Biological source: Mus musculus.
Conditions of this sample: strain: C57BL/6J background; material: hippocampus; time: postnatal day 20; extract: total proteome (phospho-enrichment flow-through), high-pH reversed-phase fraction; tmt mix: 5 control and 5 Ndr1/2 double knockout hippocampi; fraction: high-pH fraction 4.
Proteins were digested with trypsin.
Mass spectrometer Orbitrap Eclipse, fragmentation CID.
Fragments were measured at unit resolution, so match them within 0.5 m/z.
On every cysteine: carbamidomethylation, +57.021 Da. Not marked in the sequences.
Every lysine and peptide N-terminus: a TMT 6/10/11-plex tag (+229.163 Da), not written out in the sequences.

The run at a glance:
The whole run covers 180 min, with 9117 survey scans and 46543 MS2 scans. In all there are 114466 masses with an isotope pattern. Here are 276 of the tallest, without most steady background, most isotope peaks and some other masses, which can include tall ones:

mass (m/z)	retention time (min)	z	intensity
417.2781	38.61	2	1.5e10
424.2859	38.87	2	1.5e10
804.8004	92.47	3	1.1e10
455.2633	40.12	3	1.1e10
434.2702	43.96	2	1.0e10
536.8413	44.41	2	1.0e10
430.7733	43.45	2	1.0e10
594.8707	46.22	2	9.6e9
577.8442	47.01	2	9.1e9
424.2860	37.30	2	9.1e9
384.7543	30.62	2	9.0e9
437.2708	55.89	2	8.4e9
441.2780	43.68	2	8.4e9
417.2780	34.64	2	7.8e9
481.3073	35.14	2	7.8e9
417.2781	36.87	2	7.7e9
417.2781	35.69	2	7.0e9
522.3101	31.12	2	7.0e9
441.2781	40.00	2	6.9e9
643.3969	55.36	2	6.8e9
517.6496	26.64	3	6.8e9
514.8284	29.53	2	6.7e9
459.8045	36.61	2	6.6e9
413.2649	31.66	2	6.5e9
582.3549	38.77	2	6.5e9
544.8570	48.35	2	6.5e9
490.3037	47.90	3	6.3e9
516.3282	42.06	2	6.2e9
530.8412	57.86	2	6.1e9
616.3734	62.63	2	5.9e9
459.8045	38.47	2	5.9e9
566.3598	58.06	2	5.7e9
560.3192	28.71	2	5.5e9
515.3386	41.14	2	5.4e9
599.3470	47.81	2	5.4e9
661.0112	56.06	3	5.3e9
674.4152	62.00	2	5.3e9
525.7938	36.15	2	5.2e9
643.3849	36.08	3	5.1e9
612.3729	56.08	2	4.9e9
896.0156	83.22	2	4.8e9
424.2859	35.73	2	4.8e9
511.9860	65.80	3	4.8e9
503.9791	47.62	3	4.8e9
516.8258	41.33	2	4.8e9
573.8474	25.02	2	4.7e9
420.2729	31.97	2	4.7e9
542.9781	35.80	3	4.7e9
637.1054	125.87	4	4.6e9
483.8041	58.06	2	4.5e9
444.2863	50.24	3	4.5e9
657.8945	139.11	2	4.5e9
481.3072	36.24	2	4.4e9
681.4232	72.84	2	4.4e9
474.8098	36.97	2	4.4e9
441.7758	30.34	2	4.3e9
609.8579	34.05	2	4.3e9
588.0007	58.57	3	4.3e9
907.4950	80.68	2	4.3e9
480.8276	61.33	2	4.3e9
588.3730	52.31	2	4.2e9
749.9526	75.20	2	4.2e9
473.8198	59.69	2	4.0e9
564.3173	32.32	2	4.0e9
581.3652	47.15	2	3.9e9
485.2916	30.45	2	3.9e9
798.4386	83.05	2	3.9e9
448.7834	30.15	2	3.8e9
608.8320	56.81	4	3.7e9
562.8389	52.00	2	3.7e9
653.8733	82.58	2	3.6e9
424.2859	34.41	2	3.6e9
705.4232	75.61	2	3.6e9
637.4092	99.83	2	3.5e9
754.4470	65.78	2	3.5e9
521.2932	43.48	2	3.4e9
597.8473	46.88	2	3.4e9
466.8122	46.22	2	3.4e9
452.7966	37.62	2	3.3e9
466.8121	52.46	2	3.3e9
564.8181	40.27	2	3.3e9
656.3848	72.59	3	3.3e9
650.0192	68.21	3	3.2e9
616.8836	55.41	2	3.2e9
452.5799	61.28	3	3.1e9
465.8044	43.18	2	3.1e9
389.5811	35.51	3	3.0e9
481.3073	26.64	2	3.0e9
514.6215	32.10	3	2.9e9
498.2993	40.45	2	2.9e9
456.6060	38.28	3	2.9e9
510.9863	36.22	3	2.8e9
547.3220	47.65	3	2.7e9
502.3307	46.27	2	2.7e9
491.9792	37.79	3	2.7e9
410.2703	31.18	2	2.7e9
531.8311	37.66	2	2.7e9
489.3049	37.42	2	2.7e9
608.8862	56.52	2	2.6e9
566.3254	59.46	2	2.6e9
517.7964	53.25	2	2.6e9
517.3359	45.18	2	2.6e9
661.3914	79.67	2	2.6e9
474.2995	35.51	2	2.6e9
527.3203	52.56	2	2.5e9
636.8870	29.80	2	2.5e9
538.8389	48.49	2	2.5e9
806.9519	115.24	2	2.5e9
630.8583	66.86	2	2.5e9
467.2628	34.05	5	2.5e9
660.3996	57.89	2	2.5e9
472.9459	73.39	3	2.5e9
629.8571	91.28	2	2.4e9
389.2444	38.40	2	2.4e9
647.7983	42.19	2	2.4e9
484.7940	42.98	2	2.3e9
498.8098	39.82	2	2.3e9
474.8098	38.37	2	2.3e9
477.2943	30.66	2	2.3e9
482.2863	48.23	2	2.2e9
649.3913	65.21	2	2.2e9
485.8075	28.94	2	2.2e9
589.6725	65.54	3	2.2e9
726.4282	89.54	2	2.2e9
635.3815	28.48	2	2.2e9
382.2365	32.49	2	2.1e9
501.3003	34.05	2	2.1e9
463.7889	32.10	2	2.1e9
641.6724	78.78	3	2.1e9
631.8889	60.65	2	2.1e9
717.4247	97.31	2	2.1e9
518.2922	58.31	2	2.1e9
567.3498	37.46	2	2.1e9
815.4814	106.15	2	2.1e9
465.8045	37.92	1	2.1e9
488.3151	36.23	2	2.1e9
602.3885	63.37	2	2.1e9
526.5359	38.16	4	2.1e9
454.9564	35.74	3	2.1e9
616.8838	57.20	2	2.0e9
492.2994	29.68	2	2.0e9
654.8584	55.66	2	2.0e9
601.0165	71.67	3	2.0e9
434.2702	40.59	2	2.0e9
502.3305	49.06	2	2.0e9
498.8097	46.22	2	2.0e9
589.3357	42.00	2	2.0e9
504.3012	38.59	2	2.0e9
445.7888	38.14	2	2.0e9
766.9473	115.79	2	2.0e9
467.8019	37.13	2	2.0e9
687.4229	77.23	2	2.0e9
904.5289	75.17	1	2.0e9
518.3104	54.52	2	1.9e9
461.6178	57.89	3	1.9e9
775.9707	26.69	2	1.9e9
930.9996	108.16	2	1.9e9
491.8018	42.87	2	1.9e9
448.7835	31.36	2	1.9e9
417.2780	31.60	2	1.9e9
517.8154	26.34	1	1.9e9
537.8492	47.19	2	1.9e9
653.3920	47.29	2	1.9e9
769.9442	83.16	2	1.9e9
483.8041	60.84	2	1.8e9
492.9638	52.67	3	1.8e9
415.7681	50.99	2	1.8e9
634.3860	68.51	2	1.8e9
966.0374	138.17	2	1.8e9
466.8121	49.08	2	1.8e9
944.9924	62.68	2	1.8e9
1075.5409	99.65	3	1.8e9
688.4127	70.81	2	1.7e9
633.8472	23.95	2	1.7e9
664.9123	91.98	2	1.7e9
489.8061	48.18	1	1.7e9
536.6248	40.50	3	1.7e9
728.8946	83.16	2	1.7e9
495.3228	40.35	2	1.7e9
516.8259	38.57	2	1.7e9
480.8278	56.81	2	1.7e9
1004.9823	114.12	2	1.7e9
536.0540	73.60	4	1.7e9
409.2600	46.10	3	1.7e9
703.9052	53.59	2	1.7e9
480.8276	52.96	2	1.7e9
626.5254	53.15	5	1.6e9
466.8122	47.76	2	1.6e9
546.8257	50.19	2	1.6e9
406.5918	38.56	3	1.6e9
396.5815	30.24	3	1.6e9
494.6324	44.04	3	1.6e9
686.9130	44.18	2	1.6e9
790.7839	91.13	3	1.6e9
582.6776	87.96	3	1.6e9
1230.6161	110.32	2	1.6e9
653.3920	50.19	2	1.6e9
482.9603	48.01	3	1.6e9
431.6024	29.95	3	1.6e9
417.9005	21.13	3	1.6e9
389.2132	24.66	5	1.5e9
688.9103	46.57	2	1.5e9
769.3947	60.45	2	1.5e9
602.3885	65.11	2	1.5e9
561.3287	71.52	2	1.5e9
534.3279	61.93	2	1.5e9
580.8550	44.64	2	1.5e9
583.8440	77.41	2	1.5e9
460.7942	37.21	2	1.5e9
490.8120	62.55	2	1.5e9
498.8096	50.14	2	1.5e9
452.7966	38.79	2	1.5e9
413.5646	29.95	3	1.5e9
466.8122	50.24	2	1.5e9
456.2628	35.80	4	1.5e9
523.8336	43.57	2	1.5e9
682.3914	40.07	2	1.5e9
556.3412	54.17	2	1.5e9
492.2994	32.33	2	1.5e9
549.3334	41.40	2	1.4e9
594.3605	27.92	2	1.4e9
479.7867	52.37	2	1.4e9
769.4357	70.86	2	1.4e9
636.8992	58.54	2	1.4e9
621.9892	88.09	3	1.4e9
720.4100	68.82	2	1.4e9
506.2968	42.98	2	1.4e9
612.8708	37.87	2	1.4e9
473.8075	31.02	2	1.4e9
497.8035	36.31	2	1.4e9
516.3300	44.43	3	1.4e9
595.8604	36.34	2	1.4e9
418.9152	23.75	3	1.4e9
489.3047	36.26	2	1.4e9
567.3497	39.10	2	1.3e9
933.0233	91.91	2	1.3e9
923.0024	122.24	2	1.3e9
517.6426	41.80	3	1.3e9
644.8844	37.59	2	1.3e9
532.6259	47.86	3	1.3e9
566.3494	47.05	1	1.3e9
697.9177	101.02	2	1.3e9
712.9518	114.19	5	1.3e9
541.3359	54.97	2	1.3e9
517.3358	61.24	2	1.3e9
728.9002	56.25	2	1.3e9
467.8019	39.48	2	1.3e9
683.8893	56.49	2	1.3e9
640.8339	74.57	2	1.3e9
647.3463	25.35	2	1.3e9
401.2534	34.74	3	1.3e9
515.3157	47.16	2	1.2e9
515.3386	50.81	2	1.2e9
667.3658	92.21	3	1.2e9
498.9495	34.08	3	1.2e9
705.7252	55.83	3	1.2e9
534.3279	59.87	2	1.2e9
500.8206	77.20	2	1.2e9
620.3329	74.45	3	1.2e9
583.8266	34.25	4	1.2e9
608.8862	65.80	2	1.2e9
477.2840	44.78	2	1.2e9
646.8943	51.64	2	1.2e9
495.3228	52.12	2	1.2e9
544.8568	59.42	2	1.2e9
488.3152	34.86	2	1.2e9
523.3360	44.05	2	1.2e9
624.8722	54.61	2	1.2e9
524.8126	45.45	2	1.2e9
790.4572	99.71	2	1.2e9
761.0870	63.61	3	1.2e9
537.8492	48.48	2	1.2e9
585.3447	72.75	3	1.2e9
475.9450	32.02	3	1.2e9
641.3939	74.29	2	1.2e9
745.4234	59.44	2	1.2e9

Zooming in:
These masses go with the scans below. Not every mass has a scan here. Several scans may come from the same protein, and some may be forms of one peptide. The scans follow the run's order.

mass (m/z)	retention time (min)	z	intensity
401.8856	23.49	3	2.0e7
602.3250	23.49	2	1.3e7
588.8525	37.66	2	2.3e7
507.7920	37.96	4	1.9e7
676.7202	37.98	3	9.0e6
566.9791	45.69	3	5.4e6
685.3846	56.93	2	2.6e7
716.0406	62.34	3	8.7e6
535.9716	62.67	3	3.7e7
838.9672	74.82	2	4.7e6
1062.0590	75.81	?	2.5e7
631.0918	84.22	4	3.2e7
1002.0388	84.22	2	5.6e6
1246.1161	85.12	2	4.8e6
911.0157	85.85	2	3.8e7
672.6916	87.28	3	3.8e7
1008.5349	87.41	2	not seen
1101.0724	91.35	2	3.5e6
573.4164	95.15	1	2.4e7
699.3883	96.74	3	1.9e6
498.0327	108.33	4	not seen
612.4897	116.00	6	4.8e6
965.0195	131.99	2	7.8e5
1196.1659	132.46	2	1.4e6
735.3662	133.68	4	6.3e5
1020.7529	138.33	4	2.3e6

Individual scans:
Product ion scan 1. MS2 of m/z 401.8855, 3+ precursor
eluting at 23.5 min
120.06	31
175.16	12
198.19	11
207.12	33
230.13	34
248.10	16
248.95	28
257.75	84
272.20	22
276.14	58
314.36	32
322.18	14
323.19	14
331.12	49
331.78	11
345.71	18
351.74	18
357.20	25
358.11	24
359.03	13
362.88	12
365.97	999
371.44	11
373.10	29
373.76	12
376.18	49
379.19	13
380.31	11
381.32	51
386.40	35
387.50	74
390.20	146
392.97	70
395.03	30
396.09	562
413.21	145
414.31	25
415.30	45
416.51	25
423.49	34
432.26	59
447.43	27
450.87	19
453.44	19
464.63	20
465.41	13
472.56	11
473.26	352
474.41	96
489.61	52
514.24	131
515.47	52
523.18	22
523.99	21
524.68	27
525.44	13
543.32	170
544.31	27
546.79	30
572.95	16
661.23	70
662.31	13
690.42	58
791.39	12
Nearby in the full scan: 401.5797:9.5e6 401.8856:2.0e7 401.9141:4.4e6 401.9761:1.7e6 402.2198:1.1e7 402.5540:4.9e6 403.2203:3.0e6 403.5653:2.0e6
Best match: QGQFTHTR [near certain, 99%]
Protein: Ryanodine receptor 2 (Ryr2, E9Q401)
Annotated peaks:
y2 276.14
y3 413.21
y3(2+) 207.12
y4 514.24
y4(2+) 257.75
y5(2+) 331.12
b2 415.30
b3 543.32
b4 690.42
b5 791.39
Imm-F 120.06
y3 M+1 414.31
b3 M+1 544.31

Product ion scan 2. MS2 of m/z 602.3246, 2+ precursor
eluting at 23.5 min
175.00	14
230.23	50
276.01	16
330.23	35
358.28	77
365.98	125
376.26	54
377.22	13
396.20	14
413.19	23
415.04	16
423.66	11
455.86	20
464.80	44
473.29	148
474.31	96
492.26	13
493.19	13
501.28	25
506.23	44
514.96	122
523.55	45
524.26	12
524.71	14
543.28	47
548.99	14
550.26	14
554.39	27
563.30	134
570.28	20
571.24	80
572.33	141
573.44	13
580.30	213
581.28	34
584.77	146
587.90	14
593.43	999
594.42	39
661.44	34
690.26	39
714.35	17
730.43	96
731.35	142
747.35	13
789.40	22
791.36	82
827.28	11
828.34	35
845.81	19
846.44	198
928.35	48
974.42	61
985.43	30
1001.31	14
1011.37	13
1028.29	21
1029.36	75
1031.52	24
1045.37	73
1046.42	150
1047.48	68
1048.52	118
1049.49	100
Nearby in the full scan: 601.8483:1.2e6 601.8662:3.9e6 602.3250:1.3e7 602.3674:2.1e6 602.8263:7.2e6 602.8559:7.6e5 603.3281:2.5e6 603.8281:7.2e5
Same neutral mass as scan 1, in a different charge state and at about the same time. Recurring here: scan 1's b3, b4, b5 and y3.
Best match: QGQFTHTR [near certain, 99%]
Protein: Ryanodine receptor 2 (Ryr2, E9Q401)
Annotated peaks:
y3 413.19
y5 661.44
y6 789.40
y7 846.44
b1 358.28
b3 543.28
b4 690.26
b5 791.36
b6 928.35
b7 1029.36
y7-H2O 828.34
a1 330.23
parent-H2O(2+) 593.43

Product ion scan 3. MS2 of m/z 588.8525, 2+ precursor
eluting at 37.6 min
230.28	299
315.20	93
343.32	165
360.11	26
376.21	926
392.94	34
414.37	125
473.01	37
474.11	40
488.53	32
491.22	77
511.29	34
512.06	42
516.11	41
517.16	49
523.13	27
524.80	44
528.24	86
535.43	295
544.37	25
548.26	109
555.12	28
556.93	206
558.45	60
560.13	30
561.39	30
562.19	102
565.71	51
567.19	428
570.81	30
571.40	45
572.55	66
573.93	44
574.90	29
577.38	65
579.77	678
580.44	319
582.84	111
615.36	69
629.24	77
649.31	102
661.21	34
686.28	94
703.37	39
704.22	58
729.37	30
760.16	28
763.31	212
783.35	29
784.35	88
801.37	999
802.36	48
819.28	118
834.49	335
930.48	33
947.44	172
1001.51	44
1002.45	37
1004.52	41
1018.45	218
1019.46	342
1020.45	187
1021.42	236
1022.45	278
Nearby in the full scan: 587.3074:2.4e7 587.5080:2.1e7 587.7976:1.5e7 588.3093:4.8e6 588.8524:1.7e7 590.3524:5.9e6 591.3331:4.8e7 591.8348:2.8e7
Best match: LANSADK [near certain, 99%]
Protein: Transmembrane and coiled-coil domains protein 1 (Tmcc1, Q69ZZ6)
Annotated peaks:
y1 376.21
y2 491.22
y3 562.19
y4 649.31
y5 763.31
y6 834.49
b1 343.32
b2 414.37
b3 528.24
b4 615.36
b5 686.28
b6 801.37
y3-H2O 544.37
b3-NH3 511.29
b6-H2O 783.35
b6-NH3 784.35
a1 315.20
parent-H2O(2+) 579.77
b6 M+1 802.36

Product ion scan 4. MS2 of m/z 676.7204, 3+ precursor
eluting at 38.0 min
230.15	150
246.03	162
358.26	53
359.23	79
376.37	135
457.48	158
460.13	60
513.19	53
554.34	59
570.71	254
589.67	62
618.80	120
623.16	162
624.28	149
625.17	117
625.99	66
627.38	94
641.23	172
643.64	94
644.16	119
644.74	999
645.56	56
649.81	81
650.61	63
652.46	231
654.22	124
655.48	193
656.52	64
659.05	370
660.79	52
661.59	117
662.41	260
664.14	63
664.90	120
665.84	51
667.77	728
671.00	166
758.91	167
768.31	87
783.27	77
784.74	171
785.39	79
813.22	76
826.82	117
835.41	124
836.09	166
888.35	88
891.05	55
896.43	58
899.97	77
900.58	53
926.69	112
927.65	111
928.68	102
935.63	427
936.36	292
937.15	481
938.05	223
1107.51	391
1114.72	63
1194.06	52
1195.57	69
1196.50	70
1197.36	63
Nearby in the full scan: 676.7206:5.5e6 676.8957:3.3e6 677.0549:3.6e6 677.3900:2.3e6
Best match: ETPKPEFNNHK [very likely, 90%]
Protein: Ryanodine receptor 2 (Ryr2, E9Q401)
Annotated peaks:
y1 376.37
y2 513.19
y3 627.38
y5 888.35
y7 1114.72
y10(2+) 835.41
b2 460.13
b6(2+) 570.71
b7(2+) 644.74
b9(2+) 758.91
y1-H2O 358.26
b4-H2O 896.43
parent-H2O(3+) 671.00

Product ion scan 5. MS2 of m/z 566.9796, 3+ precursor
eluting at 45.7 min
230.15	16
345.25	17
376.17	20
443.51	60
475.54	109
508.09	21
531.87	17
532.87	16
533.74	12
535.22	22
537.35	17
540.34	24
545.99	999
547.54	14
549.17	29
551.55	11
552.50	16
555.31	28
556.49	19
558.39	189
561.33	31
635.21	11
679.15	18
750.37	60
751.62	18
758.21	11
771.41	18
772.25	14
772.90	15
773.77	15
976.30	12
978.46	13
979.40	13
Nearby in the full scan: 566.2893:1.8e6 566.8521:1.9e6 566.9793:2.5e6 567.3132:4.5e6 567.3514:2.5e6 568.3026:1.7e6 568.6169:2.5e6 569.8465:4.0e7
Best match: LYEDAQM[+15.9949]ARK [very likely, 90%]
Protein: Rap guanine nucleotide exchange factor 2 (Rapgef2, Q8CHG7)
Annotated peaks:
b7(2+) 549.17
y6(2+) or b6(2+) 475.54
parent-H2O(3+) 561.33

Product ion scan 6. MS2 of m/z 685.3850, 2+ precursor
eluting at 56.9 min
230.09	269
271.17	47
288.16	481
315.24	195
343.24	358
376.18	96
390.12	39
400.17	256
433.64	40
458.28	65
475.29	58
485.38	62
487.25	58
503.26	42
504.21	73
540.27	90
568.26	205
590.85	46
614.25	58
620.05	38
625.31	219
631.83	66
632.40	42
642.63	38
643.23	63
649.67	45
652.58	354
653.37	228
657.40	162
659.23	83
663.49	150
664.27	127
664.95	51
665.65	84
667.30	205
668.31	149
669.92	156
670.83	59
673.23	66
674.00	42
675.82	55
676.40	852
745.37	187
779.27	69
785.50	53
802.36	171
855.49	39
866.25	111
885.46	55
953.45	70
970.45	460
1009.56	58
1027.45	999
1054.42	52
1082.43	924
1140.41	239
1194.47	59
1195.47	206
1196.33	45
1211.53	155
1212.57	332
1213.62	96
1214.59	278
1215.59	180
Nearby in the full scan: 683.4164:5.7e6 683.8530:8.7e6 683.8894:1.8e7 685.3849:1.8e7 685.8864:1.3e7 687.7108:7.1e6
Best match: LGPAGPGSSELR [near certain, 99%]
Protein: Complement C1q tumor necrosis factor-related protein 4 (C1qtnf4, Q8R066)
Annotated peaks:
y2 288.16
y4 504.21
y7 745.37
y8 802.36
y10 970.45
y11 1027.45
b1 343.24
b2 400.17
b4 568.26
b5 625.31
b7 779.27
b10 1082.43
b11 1195.47
y2-NH3 271.17
y4-NH3 487.25
y9-H2O 855.49
y11-H2O 1009.56
a1 315.24
a4 540.27
a10 1054.42
parent-H2O(2+) 676.40
b11 M+1 1196.33

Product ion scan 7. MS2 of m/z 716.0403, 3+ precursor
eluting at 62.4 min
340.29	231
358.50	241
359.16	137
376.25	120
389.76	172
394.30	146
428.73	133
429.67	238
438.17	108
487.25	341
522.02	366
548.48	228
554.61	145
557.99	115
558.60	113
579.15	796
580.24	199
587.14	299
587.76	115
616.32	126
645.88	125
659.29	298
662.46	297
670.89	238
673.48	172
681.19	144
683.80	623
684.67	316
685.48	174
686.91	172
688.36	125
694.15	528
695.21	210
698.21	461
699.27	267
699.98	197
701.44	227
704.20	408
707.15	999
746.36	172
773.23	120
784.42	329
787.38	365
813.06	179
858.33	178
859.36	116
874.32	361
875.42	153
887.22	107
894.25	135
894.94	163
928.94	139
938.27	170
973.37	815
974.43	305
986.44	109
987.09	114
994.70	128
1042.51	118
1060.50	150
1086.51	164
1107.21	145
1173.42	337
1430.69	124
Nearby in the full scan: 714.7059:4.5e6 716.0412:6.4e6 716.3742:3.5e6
Best match: ISQTSQVSIDAAHGYSPR [near certain, 99%]
Protein: Ryanodine receptor 2 (Ryr2, E9Q401)
Annotated peaks:
y3 359.16
y4 522.02
y5 579.15
y6(2+) 358.50
y7 787.38
y7(2+) 394.30
y8 858.33
y8(2+) 429.67
y9(2+) 487.25
y10 1086.51
y11 1173.42
b4 659.29
b5 746.36
b6 874.32
b8 1060.50
b12 1430.69
b13(2+) 784.42
b14(2+) 813.06
b15(2+) 894.25
b17(2+) 986.44
y6-H2O 698.21
b8-H2O 1042.51
b16-H2O(2+) 928.94
y11(2+) or b9(2+) 587.14
b7 or y9 973.37
y5 M+1 580.24
y6-H2O M+1 699.27
y8 M+1 859.36
b6 M+1 875.42

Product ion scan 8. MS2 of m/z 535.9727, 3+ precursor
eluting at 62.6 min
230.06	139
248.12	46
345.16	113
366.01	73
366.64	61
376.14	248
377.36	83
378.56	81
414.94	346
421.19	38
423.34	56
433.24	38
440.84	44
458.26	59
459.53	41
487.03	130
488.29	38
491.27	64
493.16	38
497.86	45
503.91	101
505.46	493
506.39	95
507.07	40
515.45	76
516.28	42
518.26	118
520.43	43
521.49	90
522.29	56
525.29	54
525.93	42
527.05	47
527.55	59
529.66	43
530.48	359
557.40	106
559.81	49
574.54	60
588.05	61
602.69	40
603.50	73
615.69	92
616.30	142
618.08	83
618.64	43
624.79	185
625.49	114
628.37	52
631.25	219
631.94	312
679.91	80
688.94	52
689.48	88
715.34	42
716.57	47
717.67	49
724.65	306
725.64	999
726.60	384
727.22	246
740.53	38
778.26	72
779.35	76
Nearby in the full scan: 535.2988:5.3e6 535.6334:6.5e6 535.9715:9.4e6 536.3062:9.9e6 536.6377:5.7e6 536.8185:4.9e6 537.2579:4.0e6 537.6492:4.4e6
Best match: DIVRDCLEK [near certain, 99%]
Protein: Rap guanine nucleotide exchange factor 2 (Rapgef2, Q8CHG7)
Annotated peaks:
y1 376.14
y2 505.46
y4 778.26
y6(2+) 525.29
y8(2+) 631.25
b1 345.16
b2 458.26
b3 557.40
b5(2+) 414.94
b8(2+) 616.30
y2 M+1 506.39

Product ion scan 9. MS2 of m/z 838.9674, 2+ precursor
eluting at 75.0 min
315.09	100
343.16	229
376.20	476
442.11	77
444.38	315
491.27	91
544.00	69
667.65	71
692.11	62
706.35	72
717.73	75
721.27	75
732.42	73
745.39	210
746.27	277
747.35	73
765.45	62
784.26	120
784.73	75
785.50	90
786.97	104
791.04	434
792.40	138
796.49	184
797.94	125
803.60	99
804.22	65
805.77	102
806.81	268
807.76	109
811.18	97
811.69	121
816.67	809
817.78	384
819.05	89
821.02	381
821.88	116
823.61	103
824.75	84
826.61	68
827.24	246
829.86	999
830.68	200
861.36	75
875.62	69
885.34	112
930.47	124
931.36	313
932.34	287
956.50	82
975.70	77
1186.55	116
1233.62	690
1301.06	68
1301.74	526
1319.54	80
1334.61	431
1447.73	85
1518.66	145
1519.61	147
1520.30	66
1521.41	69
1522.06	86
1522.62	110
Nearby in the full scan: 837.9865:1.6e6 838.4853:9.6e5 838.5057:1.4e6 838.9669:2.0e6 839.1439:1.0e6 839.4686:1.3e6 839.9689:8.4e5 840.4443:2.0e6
Best match: LTPSQEAMVDK [near certain, 99%]
Protein: Ryanodine receptor 2 (Ryr2, E9Q401)
Annotated peaks:
y1 376.20
y2 491.27
y4 721.27
y5 792.40
y9 1233.62
y10 1334.61
y10(2+) 667.65
b1 343.16
b2 444.38
b6 885.34
b7 956.50
b9 1186.55
b10 1301.74
a1 315.09
parent-H2O(2+) 829.86

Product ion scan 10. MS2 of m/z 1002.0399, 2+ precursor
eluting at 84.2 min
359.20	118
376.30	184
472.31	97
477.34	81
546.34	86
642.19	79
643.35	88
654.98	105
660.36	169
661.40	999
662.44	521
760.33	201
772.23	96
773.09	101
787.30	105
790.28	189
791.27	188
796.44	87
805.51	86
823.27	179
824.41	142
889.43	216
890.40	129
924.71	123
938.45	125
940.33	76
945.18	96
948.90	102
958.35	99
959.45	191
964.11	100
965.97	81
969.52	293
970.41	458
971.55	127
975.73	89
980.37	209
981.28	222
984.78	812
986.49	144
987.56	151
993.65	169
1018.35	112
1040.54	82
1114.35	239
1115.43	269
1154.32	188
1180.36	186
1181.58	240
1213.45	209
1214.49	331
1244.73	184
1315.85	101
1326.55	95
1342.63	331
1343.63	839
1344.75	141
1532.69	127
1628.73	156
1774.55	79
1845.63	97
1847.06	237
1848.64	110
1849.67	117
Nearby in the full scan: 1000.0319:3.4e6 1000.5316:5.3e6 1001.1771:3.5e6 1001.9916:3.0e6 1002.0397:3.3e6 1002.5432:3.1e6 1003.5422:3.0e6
Best match: ELSTYYQVEPSTK [near certain, 99%]
Protein: Ryanodine receptor 2 (Ryr2, E9Q401)
Annotated peaks:
y1 376.30
y2 477.34
y4 661.40
y5 790.28
y6 889.43
y8 1180.36
y9 1343.63
b2 472.31
b4 660.36
b5 823.27
b6 986.49
b7 1114.35
b8 1213.45
b9 1342.63
y5-H2O 772.23
y9-NH3 1326.55
b4-H2O 642.19
b5-H2O 805.51
b1 or y1-NH3 359.20
y4 M+1 662.44
y6 M+1 890.40
y9 M+1 1344.75

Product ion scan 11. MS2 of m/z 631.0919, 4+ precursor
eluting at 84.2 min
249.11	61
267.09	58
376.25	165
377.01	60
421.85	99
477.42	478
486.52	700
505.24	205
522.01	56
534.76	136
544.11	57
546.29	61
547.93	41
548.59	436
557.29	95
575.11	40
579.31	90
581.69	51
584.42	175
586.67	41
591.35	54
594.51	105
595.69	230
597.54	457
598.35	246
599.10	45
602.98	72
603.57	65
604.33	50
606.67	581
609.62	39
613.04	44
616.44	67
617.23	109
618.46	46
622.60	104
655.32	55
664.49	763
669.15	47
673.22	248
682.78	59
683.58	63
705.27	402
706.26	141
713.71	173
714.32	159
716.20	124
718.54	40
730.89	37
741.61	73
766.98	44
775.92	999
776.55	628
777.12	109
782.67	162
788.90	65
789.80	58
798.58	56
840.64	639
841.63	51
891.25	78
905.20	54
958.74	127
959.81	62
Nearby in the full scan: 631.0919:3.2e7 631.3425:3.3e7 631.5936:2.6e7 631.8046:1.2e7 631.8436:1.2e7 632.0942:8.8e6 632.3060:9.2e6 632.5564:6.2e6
Best match: TLLALGCHVGIADEHAEEK [near certain, 99%]
Protein: Ryanodine receptor 2 (Ryr2, E9Q401)
Annotated peaks:
y1 376.25
y2 505.24
y4 705.27
y5(2+) 421.85
y6(2+) 486.52
y8(2+) 579.31
y10(2+) 664.49
y11(2+) 713.71
y12(2+) 782.67
y14(3+) 594.51
b3 557.29
b5 741.61
b6 798.58
b7 958.74
b8(2+) 548.59
b9(2+) 597.54
b12(2+) 718.54
b13(2+) 775.92
b14(2+) 840.64
b15(3+) 606.67
b17(3+) 673.22
b18(3+) 716.20
y3-NH3 or b10-H2O(2+) 617.23
y4 M+1 706.26
b7 M+1 959.81

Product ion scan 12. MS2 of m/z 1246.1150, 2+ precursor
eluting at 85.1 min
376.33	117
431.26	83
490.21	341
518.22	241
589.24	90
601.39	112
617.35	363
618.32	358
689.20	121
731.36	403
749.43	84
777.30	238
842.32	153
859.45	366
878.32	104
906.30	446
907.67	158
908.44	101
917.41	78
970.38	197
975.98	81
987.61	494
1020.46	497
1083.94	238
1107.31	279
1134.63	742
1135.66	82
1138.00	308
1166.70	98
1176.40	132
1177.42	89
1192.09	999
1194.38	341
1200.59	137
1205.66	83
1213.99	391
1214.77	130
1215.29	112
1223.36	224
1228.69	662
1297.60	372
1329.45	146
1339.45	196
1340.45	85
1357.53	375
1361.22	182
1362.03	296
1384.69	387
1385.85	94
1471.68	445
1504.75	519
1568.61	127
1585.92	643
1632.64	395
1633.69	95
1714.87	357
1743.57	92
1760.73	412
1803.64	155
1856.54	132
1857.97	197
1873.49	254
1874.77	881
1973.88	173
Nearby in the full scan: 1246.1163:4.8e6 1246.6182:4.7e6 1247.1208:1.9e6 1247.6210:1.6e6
Best match: NSSVCENSSYFQQLQNK [near certain, 99%]
Protein: 7-methylguanosine phosphate-specific 5'-nucleotidase (Nt5c3b, Q3UFY7)
Annotated peaks:
y1 376.33
y4 731.36
y5 859.45
y6 987.61
y7 1134.63
y8 1297.60
y9 1384.69
y10 1471.68
y11 1585.92
y12 1714.87
y13 1874.77
y14 1973.88
b2 431.26
b3 518.22
b4 617.35
b5 777.30
b6 906.30
b7 1020.46
b8 1107.31
b9 1194.38
b10 1357.53
b11 1504.75
b12 1632.64
b13 1760.73
y3-NH3 601.39
y5-NH3 842.32
y6-NH3 970.38
b9-H2O 1176.40
b10-H2O 1339.45
b13-NH3 1743.57
a4 589.24
a5 749.43
a6 878.32
a10 1329.45
y2 or a3 490.21
y7 M+1 1135.66
b10-H2O M+1 1340.45
y9 M+1 1385.85
b12 M+1 1633.69

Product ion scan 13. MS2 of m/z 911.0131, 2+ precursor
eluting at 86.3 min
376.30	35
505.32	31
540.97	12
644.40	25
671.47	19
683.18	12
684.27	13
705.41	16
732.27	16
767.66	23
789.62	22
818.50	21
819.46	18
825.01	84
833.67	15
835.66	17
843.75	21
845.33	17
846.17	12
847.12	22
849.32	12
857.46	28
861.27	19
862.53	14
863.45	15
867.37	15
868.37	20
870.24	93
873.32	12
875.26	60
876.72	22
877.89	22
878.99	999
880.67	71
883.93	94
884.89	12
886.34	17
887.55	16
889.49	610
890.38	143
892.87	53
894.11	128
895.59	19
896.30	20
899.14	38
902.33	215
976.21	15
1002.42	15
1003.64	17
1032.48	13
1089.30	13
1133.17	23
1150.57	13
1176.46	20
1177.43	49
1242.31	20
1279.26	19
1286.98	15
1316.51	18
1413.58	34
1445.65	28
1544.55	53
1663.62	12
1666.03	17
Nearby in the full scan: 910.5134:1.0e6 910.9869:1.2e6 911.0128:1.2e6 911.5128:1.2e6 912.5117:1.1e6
Best match: ALQEM[+15.9949]LANTVEK [very likely, 90%]
Protein: Ryanodine receptor 2 (Ryr2, E9Q401)
Annotated peaks:
y1 376.30
y2 505.32
b5 818.50
b11 1445.65

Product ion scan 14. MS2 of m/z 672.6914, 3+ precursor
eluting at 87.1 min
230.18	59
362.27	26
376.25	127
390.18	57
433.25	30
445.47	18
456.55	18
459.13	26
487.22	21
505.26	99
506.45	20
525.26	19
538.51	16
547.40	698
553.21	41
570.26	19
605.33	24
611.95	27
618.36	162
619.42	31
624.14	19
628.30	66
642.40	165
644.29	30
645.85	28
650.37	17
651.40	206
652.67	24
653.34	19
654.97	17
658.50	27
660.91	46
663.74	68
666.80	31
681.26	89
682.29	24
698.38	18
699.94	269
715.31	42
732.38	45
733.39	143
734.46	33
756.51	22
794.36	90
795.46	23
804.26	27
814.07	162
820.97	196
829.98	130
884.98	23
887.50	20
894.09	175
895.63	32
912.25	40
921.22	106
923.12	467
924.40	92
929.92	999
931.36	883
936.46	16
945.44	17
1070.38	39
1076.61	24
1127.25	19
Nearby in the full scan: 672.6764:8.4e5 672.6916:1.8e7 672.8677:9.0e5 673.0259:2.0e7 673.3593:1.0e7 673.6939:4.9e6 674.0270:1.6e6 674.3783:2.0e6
Best match: CYQLEFGRDLEK [near certain, 99%]
Protein: Annexin A7 (Anxa7, Q07076)
Annotated peaks:
y1 376.25
y2 505.26
y3 618.36
y4 733.39
y7(2+) 547.40
y8(2+) 611.95
y10(2+) 732.38
y11(2+) 814.07
b1 390.18
b2 553.21
b3 681.26
b4 794.36
b6 1070.38
b8(2+) 642.40
b9(2+) 699.94
b10(2+) 756.51
b11(2+) 820.97
y2-H2O 487.22
y4-H2O 715.31
y2 M+1 506.45
y3 M+1 619.42
b3 M+1 682.29
y4 M+1 734.46
b4 M+1 795.46

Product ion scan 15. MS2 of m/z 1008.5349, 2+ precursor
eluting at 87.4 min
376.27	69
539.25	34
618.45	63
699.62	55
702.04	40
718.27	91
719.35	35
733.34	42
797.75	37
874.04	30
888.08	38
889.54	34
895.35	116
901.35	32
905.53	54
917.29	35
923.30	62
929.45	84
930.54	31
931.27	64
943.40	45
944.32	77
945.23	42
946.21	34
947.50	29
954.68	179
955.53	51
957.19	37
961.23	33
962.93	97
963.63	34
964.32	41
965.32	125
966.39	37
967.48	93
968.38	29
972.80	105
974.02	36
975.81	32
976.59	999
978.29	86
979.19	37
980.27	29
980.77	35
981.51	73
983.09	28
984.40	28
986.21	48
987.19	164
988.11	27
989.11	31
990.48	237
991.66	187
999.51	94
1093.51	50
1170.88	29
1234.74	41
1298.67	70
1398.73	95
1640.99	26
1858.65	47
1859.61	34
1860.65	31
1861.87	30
The same neutral mass as scan 14, at another charge and at about the same time. Recurring here: that scan's y1, y3 and y4.
Best match: CYQLEFGRDLEK [very likely, 90%]
Protein: Annexin A7 (Anxa7, Q07076)
Annotated peaks:
y1 376.27
y3 618.45
y4 733.34
y5 889.54
y7 1093.51
b5 923.30
b9 1398.73
b11 1640.99
y6-NH3 929.45
b5-H2O 905.53
a5 895.35
parent-H2O(2+) 999.51
y6-NH3 M+1 930.54

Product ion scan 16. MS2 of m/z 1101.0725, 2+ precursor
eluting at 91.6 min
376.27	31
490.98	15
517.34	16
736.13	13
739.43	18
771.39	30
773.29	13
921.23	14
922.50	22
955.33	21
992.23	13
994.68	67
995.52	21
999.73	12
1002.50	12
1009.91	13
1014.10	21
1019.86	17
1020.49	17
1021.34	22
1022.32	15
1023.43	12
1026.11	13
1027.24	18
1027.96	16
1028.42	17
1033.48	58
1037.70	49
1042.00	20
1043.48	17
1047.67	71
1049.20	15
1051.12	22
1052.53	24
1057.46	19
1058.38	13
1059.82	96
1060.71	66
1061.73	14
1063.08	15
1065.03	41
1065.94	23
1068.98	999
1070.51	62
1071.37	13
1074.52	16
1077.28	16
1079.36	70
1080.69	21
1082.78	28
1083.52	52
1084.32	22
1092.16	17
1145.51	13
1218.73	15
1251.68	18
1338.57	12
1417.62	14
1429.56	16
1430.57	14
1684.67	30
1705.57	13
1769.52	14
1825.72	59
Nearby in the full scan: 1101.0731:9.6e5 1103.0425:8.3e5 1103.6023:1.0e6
Best match: TTPLEGTSEM[+15.9949]AVTFDK [likely, 75%]
Protein: Complement C1q tumor necrosis factor-related protein 4 (C1qtnf4, Q8R066), if the peptide is right
Annotated peaks:
y1 376.27
b5 771.39
b15 1825.72

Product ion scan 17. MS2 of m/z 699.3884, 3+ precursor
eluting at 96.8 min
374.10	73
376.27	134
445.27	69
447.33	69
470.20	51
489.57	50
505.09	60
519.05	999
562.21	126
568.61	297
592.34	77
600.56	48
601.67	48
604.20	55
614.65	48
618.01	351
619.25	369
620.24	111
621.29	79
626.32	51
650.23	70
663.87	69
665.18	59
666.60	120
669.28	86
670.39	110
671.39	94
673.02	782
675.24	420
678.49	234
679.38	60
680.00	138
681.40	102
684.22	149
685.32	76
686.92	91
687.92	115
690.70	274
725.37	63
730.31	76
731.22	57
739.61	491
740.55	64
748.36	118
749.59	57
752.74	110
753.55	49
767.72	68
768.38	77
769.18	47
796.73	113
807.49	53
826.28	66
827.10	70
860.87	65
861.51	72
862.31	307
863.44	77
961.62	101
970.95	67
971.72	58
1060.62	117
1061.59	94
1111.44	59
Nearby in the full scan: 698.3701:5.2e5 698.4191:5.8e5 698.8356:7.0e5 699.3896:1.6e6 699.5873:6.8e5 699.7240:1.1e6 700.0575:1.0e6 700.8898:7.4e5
Best match: RQFIFDVVNEGGEK [near certain, 99%]
Protein: Ryanodine receptor 2 (Ryr2, E9Q401)
Annotated peaks:
y1 376.27
y3 562.21
y4 619.25
y5 748.36
y6 862.31
y7 961.62
y8 1060.62
b6(2+) 519.05
b7(2+) 568.61
b8(2+) 618.01
b9(2+) 675.24
b10(2+) 739.61
b12(2+) 796.73
b13(2+) 860.87
y4 M+1 620.24
y6 M+1 863.44
y8 M+1 1061.59

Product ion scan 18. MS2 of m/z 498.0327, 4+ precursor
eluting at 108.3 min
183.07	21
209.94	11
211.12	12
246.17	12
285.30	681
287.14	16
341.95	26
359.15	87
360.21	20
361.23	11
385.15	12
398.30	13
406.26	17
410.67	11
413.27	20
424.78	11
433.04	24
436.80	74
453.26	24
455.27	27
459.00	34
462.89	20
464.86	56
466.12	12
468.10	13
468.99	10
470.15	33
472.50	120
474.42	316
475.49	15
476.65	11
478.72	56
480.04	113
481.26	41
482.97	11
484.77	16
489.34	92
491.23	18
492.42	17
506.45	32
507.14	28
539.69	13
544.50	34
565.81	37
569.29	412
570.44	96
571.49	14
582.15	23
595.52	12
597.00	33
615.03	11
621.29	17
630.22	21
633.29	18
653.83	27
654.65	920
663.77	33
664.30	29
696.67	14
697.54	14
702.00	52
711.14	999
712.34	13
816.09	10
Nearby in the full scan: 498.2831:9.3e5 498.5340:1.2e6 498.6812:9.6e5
Best match: HLHFVDVDDLPIIAR [near certain, 99%]
Protein: von Willebrand factor A domain-containing protein 1 (Vwa1, Q8R2Z5)
Annotated peaks:
y3 359.15
y4 472.50
y5 569.29
y5(2+) 285.30
y9(2+) 506.45
b2 480.04
b8(2+) 597.00
b9(2+) 654.65
b10(2+) 711.14
b10(3+) 474.42
y4-NH3 455.27
y6-H2O 664.30
y3 M+1 360.21
y5 M+1 570.44

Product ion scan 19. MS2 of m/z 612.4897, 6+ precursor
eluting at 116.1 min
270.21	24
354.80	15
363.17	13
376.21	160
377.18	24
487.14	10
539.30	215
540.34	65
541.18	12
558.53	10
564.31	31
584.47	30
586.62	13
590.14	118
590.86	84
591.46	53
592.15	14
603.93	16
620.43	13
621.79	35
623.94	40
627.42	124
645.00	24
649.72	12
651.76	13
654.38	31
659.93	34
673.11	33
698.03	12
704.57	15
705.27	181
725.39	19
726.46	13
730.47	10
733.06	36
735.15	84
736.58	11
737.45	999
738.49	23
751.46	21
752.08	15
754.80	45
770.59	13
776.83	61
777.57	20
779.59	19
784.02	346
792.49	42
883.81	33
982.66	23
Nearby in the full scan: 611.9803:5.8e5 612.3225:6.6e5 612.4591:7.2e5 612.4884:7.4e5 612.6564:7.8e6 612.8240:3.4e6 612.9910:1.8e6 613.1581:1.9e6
Best match: LRPEVLQDLREHTEFTDHELQEWYK [very likely, 90%]
Protein: Hippocalcin-like protein 1 (Hpcal1, P62748)
Annotated peaks:
y1 376.21
y2 539.30
y2(2+) 270.21
b8(2+) 590.86
y15-H2O(3+) 735.15
y1 M+1 377.18
y2 M+1 540.34

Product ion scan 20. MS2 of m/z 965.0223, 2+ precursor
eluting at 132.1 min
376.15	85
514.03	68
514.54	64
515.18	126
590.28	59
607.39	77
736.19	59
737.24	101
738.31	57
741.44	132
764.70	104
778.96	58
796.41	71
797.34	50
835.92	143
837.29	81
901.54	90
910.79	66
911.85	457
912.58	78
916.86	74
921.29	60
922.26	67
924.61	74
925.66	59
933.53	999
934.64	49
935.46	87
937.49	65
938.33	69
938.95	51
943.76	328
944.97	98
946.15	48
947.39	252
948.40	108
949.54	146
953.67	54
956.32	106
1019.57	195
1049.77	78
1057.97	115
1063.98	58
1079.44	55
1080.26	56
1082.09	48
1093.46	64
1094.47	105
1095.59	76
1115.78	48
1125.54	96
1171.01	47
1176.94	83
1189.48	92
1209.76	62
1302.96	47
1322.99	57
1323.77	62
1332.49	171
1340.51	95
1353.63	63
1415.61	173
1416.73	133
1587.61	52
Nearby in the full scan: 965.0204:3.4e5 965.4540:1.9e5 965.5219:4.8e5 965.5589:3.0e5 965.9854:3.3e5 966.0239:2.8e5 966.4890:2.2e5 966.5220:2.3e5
Best match: GFGVFVEEVESGSK [very likely, 90%]
Protein: a variant or close relative of Rap guanine nucleotide exchange factor 2 (Rapgef2, Q8CHG7)
Annotated peaks:
y1 376.15
y4 607.39
y5 736.19
y8 1093.46
b5 737.24
b8 1094.47
a7 937.49
b7-H2O or y7-NH3 947.39
b5 M+1 738.31
b8 M+1 1095.59

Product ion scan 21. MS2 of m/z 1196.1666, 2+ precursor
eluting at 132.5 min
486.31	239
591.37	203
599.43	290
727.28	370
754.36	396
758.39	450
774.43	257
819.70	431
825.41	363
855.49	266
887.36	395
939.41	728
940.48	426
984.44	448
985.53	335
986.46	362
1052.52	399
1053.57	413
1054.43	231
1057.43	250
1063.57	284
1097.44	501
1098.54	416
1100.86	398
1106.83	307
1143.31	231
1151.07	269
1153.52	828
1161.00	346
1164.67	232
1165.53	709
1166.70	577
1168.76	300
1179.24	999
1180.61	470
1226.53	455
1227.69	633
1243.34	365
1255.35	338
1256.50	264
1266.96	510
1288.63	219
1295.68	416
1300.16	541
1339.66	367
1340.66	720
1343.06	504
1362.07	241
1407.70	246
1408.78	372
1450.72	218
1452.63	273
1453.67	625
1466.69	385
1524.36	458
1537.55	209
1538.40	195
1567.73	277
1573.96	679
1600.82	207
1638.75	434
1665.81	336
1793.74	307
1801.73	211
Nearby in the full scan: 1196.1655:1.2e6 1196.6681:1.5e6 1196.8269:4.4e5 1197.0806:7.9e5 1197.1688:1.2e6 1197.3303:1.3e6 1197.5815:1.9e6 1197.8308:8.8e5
Best match: QQLQQELELLNAYQSK [near certain, 99%]
Protein: Isoform 2 of Serine/threonine-protein kinase TAO2 (Taok2, Q6ZQ29-2) (or a close relative)
Annotated peaks:
y3 591.37
y4 754.36
y5 825.41
y6 939.41
y7 1052.52
y8 1165.53
y10 1407.70
b2 486.31
b3 599.43
b4 727.28
b5 855.49
b6 984.44
b7 1097.44
b8 1226.53
b9 1339.66
b10 1452.63
y6 M+1 940.48
b6 M+1 985.53
b7 M+1 1098.54
y8 M+1 1166.70

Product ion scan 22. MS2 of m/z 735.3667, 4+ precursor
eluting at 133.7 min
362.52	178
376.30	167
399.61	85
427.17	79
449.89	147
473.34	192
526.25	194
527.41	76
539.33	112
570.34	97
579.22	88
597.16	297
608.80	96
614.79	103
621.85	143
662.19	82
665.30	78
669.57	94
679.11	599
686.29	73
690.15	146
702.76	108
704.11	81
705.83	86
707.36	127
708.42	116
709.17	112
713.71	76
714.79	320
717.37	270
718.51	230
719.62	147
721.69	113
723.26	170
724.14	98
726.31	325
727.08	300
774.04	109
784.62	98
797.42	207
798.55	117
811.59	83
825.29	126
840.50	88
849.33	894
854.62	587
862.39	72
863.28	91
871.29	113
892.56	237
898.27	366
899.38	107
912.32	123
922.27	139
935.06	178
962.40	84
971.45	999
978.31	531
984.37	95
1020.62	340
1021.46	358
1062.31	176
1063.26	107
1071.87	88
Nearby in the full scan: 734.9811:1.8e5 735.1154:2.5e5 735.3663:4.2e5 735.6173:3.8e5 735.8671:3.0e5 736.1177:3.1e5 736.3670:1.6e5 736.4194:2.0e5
Best match: WYYELMVDHTEPFVTAEATHLR picked at isotope +1 [near certain, 99%]
Protein: Ryanodine receptor 2 (Ryr2, E9Q401)
Annotated peaks:
y4 526.25
y5 597.16
y6 726.31
y7 797.42
y8 898.27
y8(2+) 449.89
y12(2+) 686.29
y15(2+) 862.39
b2 579.22
b4 871.29
b5 984.37
b8(2+) 665.30
b11(2+) 849.33
b13(2+) 971.45
b14(2+) 1020.62
y4 M+1 527.41
y7 M+1 798.55
y8 M+1 899.38

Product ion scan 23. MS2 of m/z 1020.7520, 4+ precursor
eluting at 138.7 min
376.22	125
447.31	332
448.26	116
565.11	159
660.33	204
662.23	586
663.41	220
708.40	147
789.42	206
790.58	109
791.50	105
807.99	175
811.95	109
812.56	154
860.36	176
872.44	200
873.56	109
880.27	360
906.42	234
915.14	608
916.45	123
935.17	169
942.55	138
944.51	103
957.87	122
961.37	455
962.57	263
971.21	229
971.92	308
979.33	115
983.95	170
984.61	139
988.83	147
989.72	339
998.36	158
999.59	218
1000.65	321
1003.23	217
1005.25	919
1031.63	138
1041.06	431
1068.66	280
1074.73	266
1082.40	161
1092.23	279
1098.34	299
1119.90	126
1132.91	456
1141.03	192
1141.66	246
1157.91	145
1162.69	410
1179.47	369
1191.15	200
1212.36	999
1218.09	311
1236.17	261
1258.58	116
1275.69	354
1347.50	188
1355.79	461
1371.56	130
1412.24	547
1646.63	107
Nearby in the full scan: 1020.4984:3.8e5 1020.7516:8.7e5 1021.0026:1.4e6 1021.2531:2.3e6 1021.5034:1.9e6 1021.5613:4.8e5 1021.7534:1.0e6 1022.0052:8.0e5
Best match: M[+15.9949]GEVPLADSILCDGLTDAFHNYHM[+15.9949]GITAENVAK [near certain, 99%]
Protein: Acetyl-CoA acetyltransferase, cytosolic (Acat2, Q8CAY6)
Annotated peaks:
y1 376.22
y2 447.31
y4 660.33
y5 789.42
y6 860.36
y7 961.37
y8 1074.73
y11(2+) 708.40
y17(2+) 1082.40
y18(2+) 1132.91
y20(2+) 1218.09
y24(3+) 979.33
b4 662.23
b6 872.44
b10 1258.58
b11 1371.56
b24(3+) 983.95
b29(3+) 1141.03
y7-NH3 944.51
b13 or b28(2+) 1646.63
y2 M+1 448.26
b4 M+1 663.41
y5 M+1 790.58
b6 M+1 873.56

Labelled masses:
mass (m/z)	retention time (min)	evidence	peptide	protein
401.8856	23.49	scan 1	QGQFTHTR	Ryr2
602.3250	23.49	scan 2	QGQFTHTR	Ryr2
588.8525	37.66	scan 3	LANSADK	Tmcc1
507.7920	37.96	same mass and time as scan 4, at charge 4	ETPKPEFNNHK	Ryr2
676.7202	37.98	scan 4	ETPKPEFNNHK	Ryr2
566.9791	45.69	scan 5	LYEDAQM[+15.9949]ARK	Rapgef2
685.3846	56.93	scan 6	LGPAGPGSSELR	C1qtnf4
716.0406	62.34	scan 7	ISQTSQVSIDAAHGYSPR	Ryr2
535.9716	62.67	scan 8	DIVRDCLEK	Rapgef2
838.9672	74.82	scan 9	LTPSQEAMVDK	Ryr2
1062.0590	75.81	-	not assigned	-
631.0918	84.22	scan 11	TLLALGCHVGIADEHAEEK	Ryr2
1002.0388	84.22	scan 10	ELSTYYQVEPSTK	Ryr2
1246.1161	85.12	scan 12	NSSVCENSSYFQQLQNK	Nt5c3b
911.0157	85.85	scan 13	ALQEM[+15.9949]LANTVEK	Ryr2
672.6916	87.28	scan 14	CYQLEFGRDLEK	Anxa7
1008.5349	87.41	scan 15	CYQLEFGRDLEK	Anxa7
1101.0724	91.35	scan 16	TTPLEGTSEM[+15.9949]AVTFDK (uncertain)	C1qtnf4, if the peptide is right
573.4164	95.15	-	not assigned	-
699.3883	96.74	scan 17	RQFIFDVVNEGGEK	Ryr2
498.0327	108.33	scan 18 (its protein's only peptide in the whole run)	HLHFVDVDDLPIIAR	Vwa1 (rests on one peptide)
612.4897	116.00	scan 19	LRPEVLQDLREHTEFTDHELQEWYK	Hpcal1
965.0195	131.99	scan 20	GFGVFVEEVESGSK	a variant or close relative of Rapgef2
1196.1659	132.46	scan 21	QQLQQELELLNAYQSK	Taok2 (or a close relative)
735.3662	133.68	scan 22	WYYELMVDHTEPFVTAEATHLR picked at isotope +1	Ryr2
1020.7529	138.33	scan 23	M[+15.9949]GEVPLADSILCDGLTDAFHNYHM[+15.9949]GITAENVAK	Acat2

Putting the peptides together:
- Scans 1, 2, 4, 7, 9, 10, 11, 13, 17 and 22: 9 peptides of Ryanodine receptor 2 (Ryr2, E9Q401). These scans cover residues 77-88, 673-694, 942-960, 988-998, 1364-1374, 1527-1539, 2806-2823, 3076-3083 and 4169-4182 of its 4966 residues.
- Scans 5, 8 and 20: 3 peptides of Rap guanine nucleotide exchange factor 2 (Rapgef2, Q8CHG7) or of its close relatives.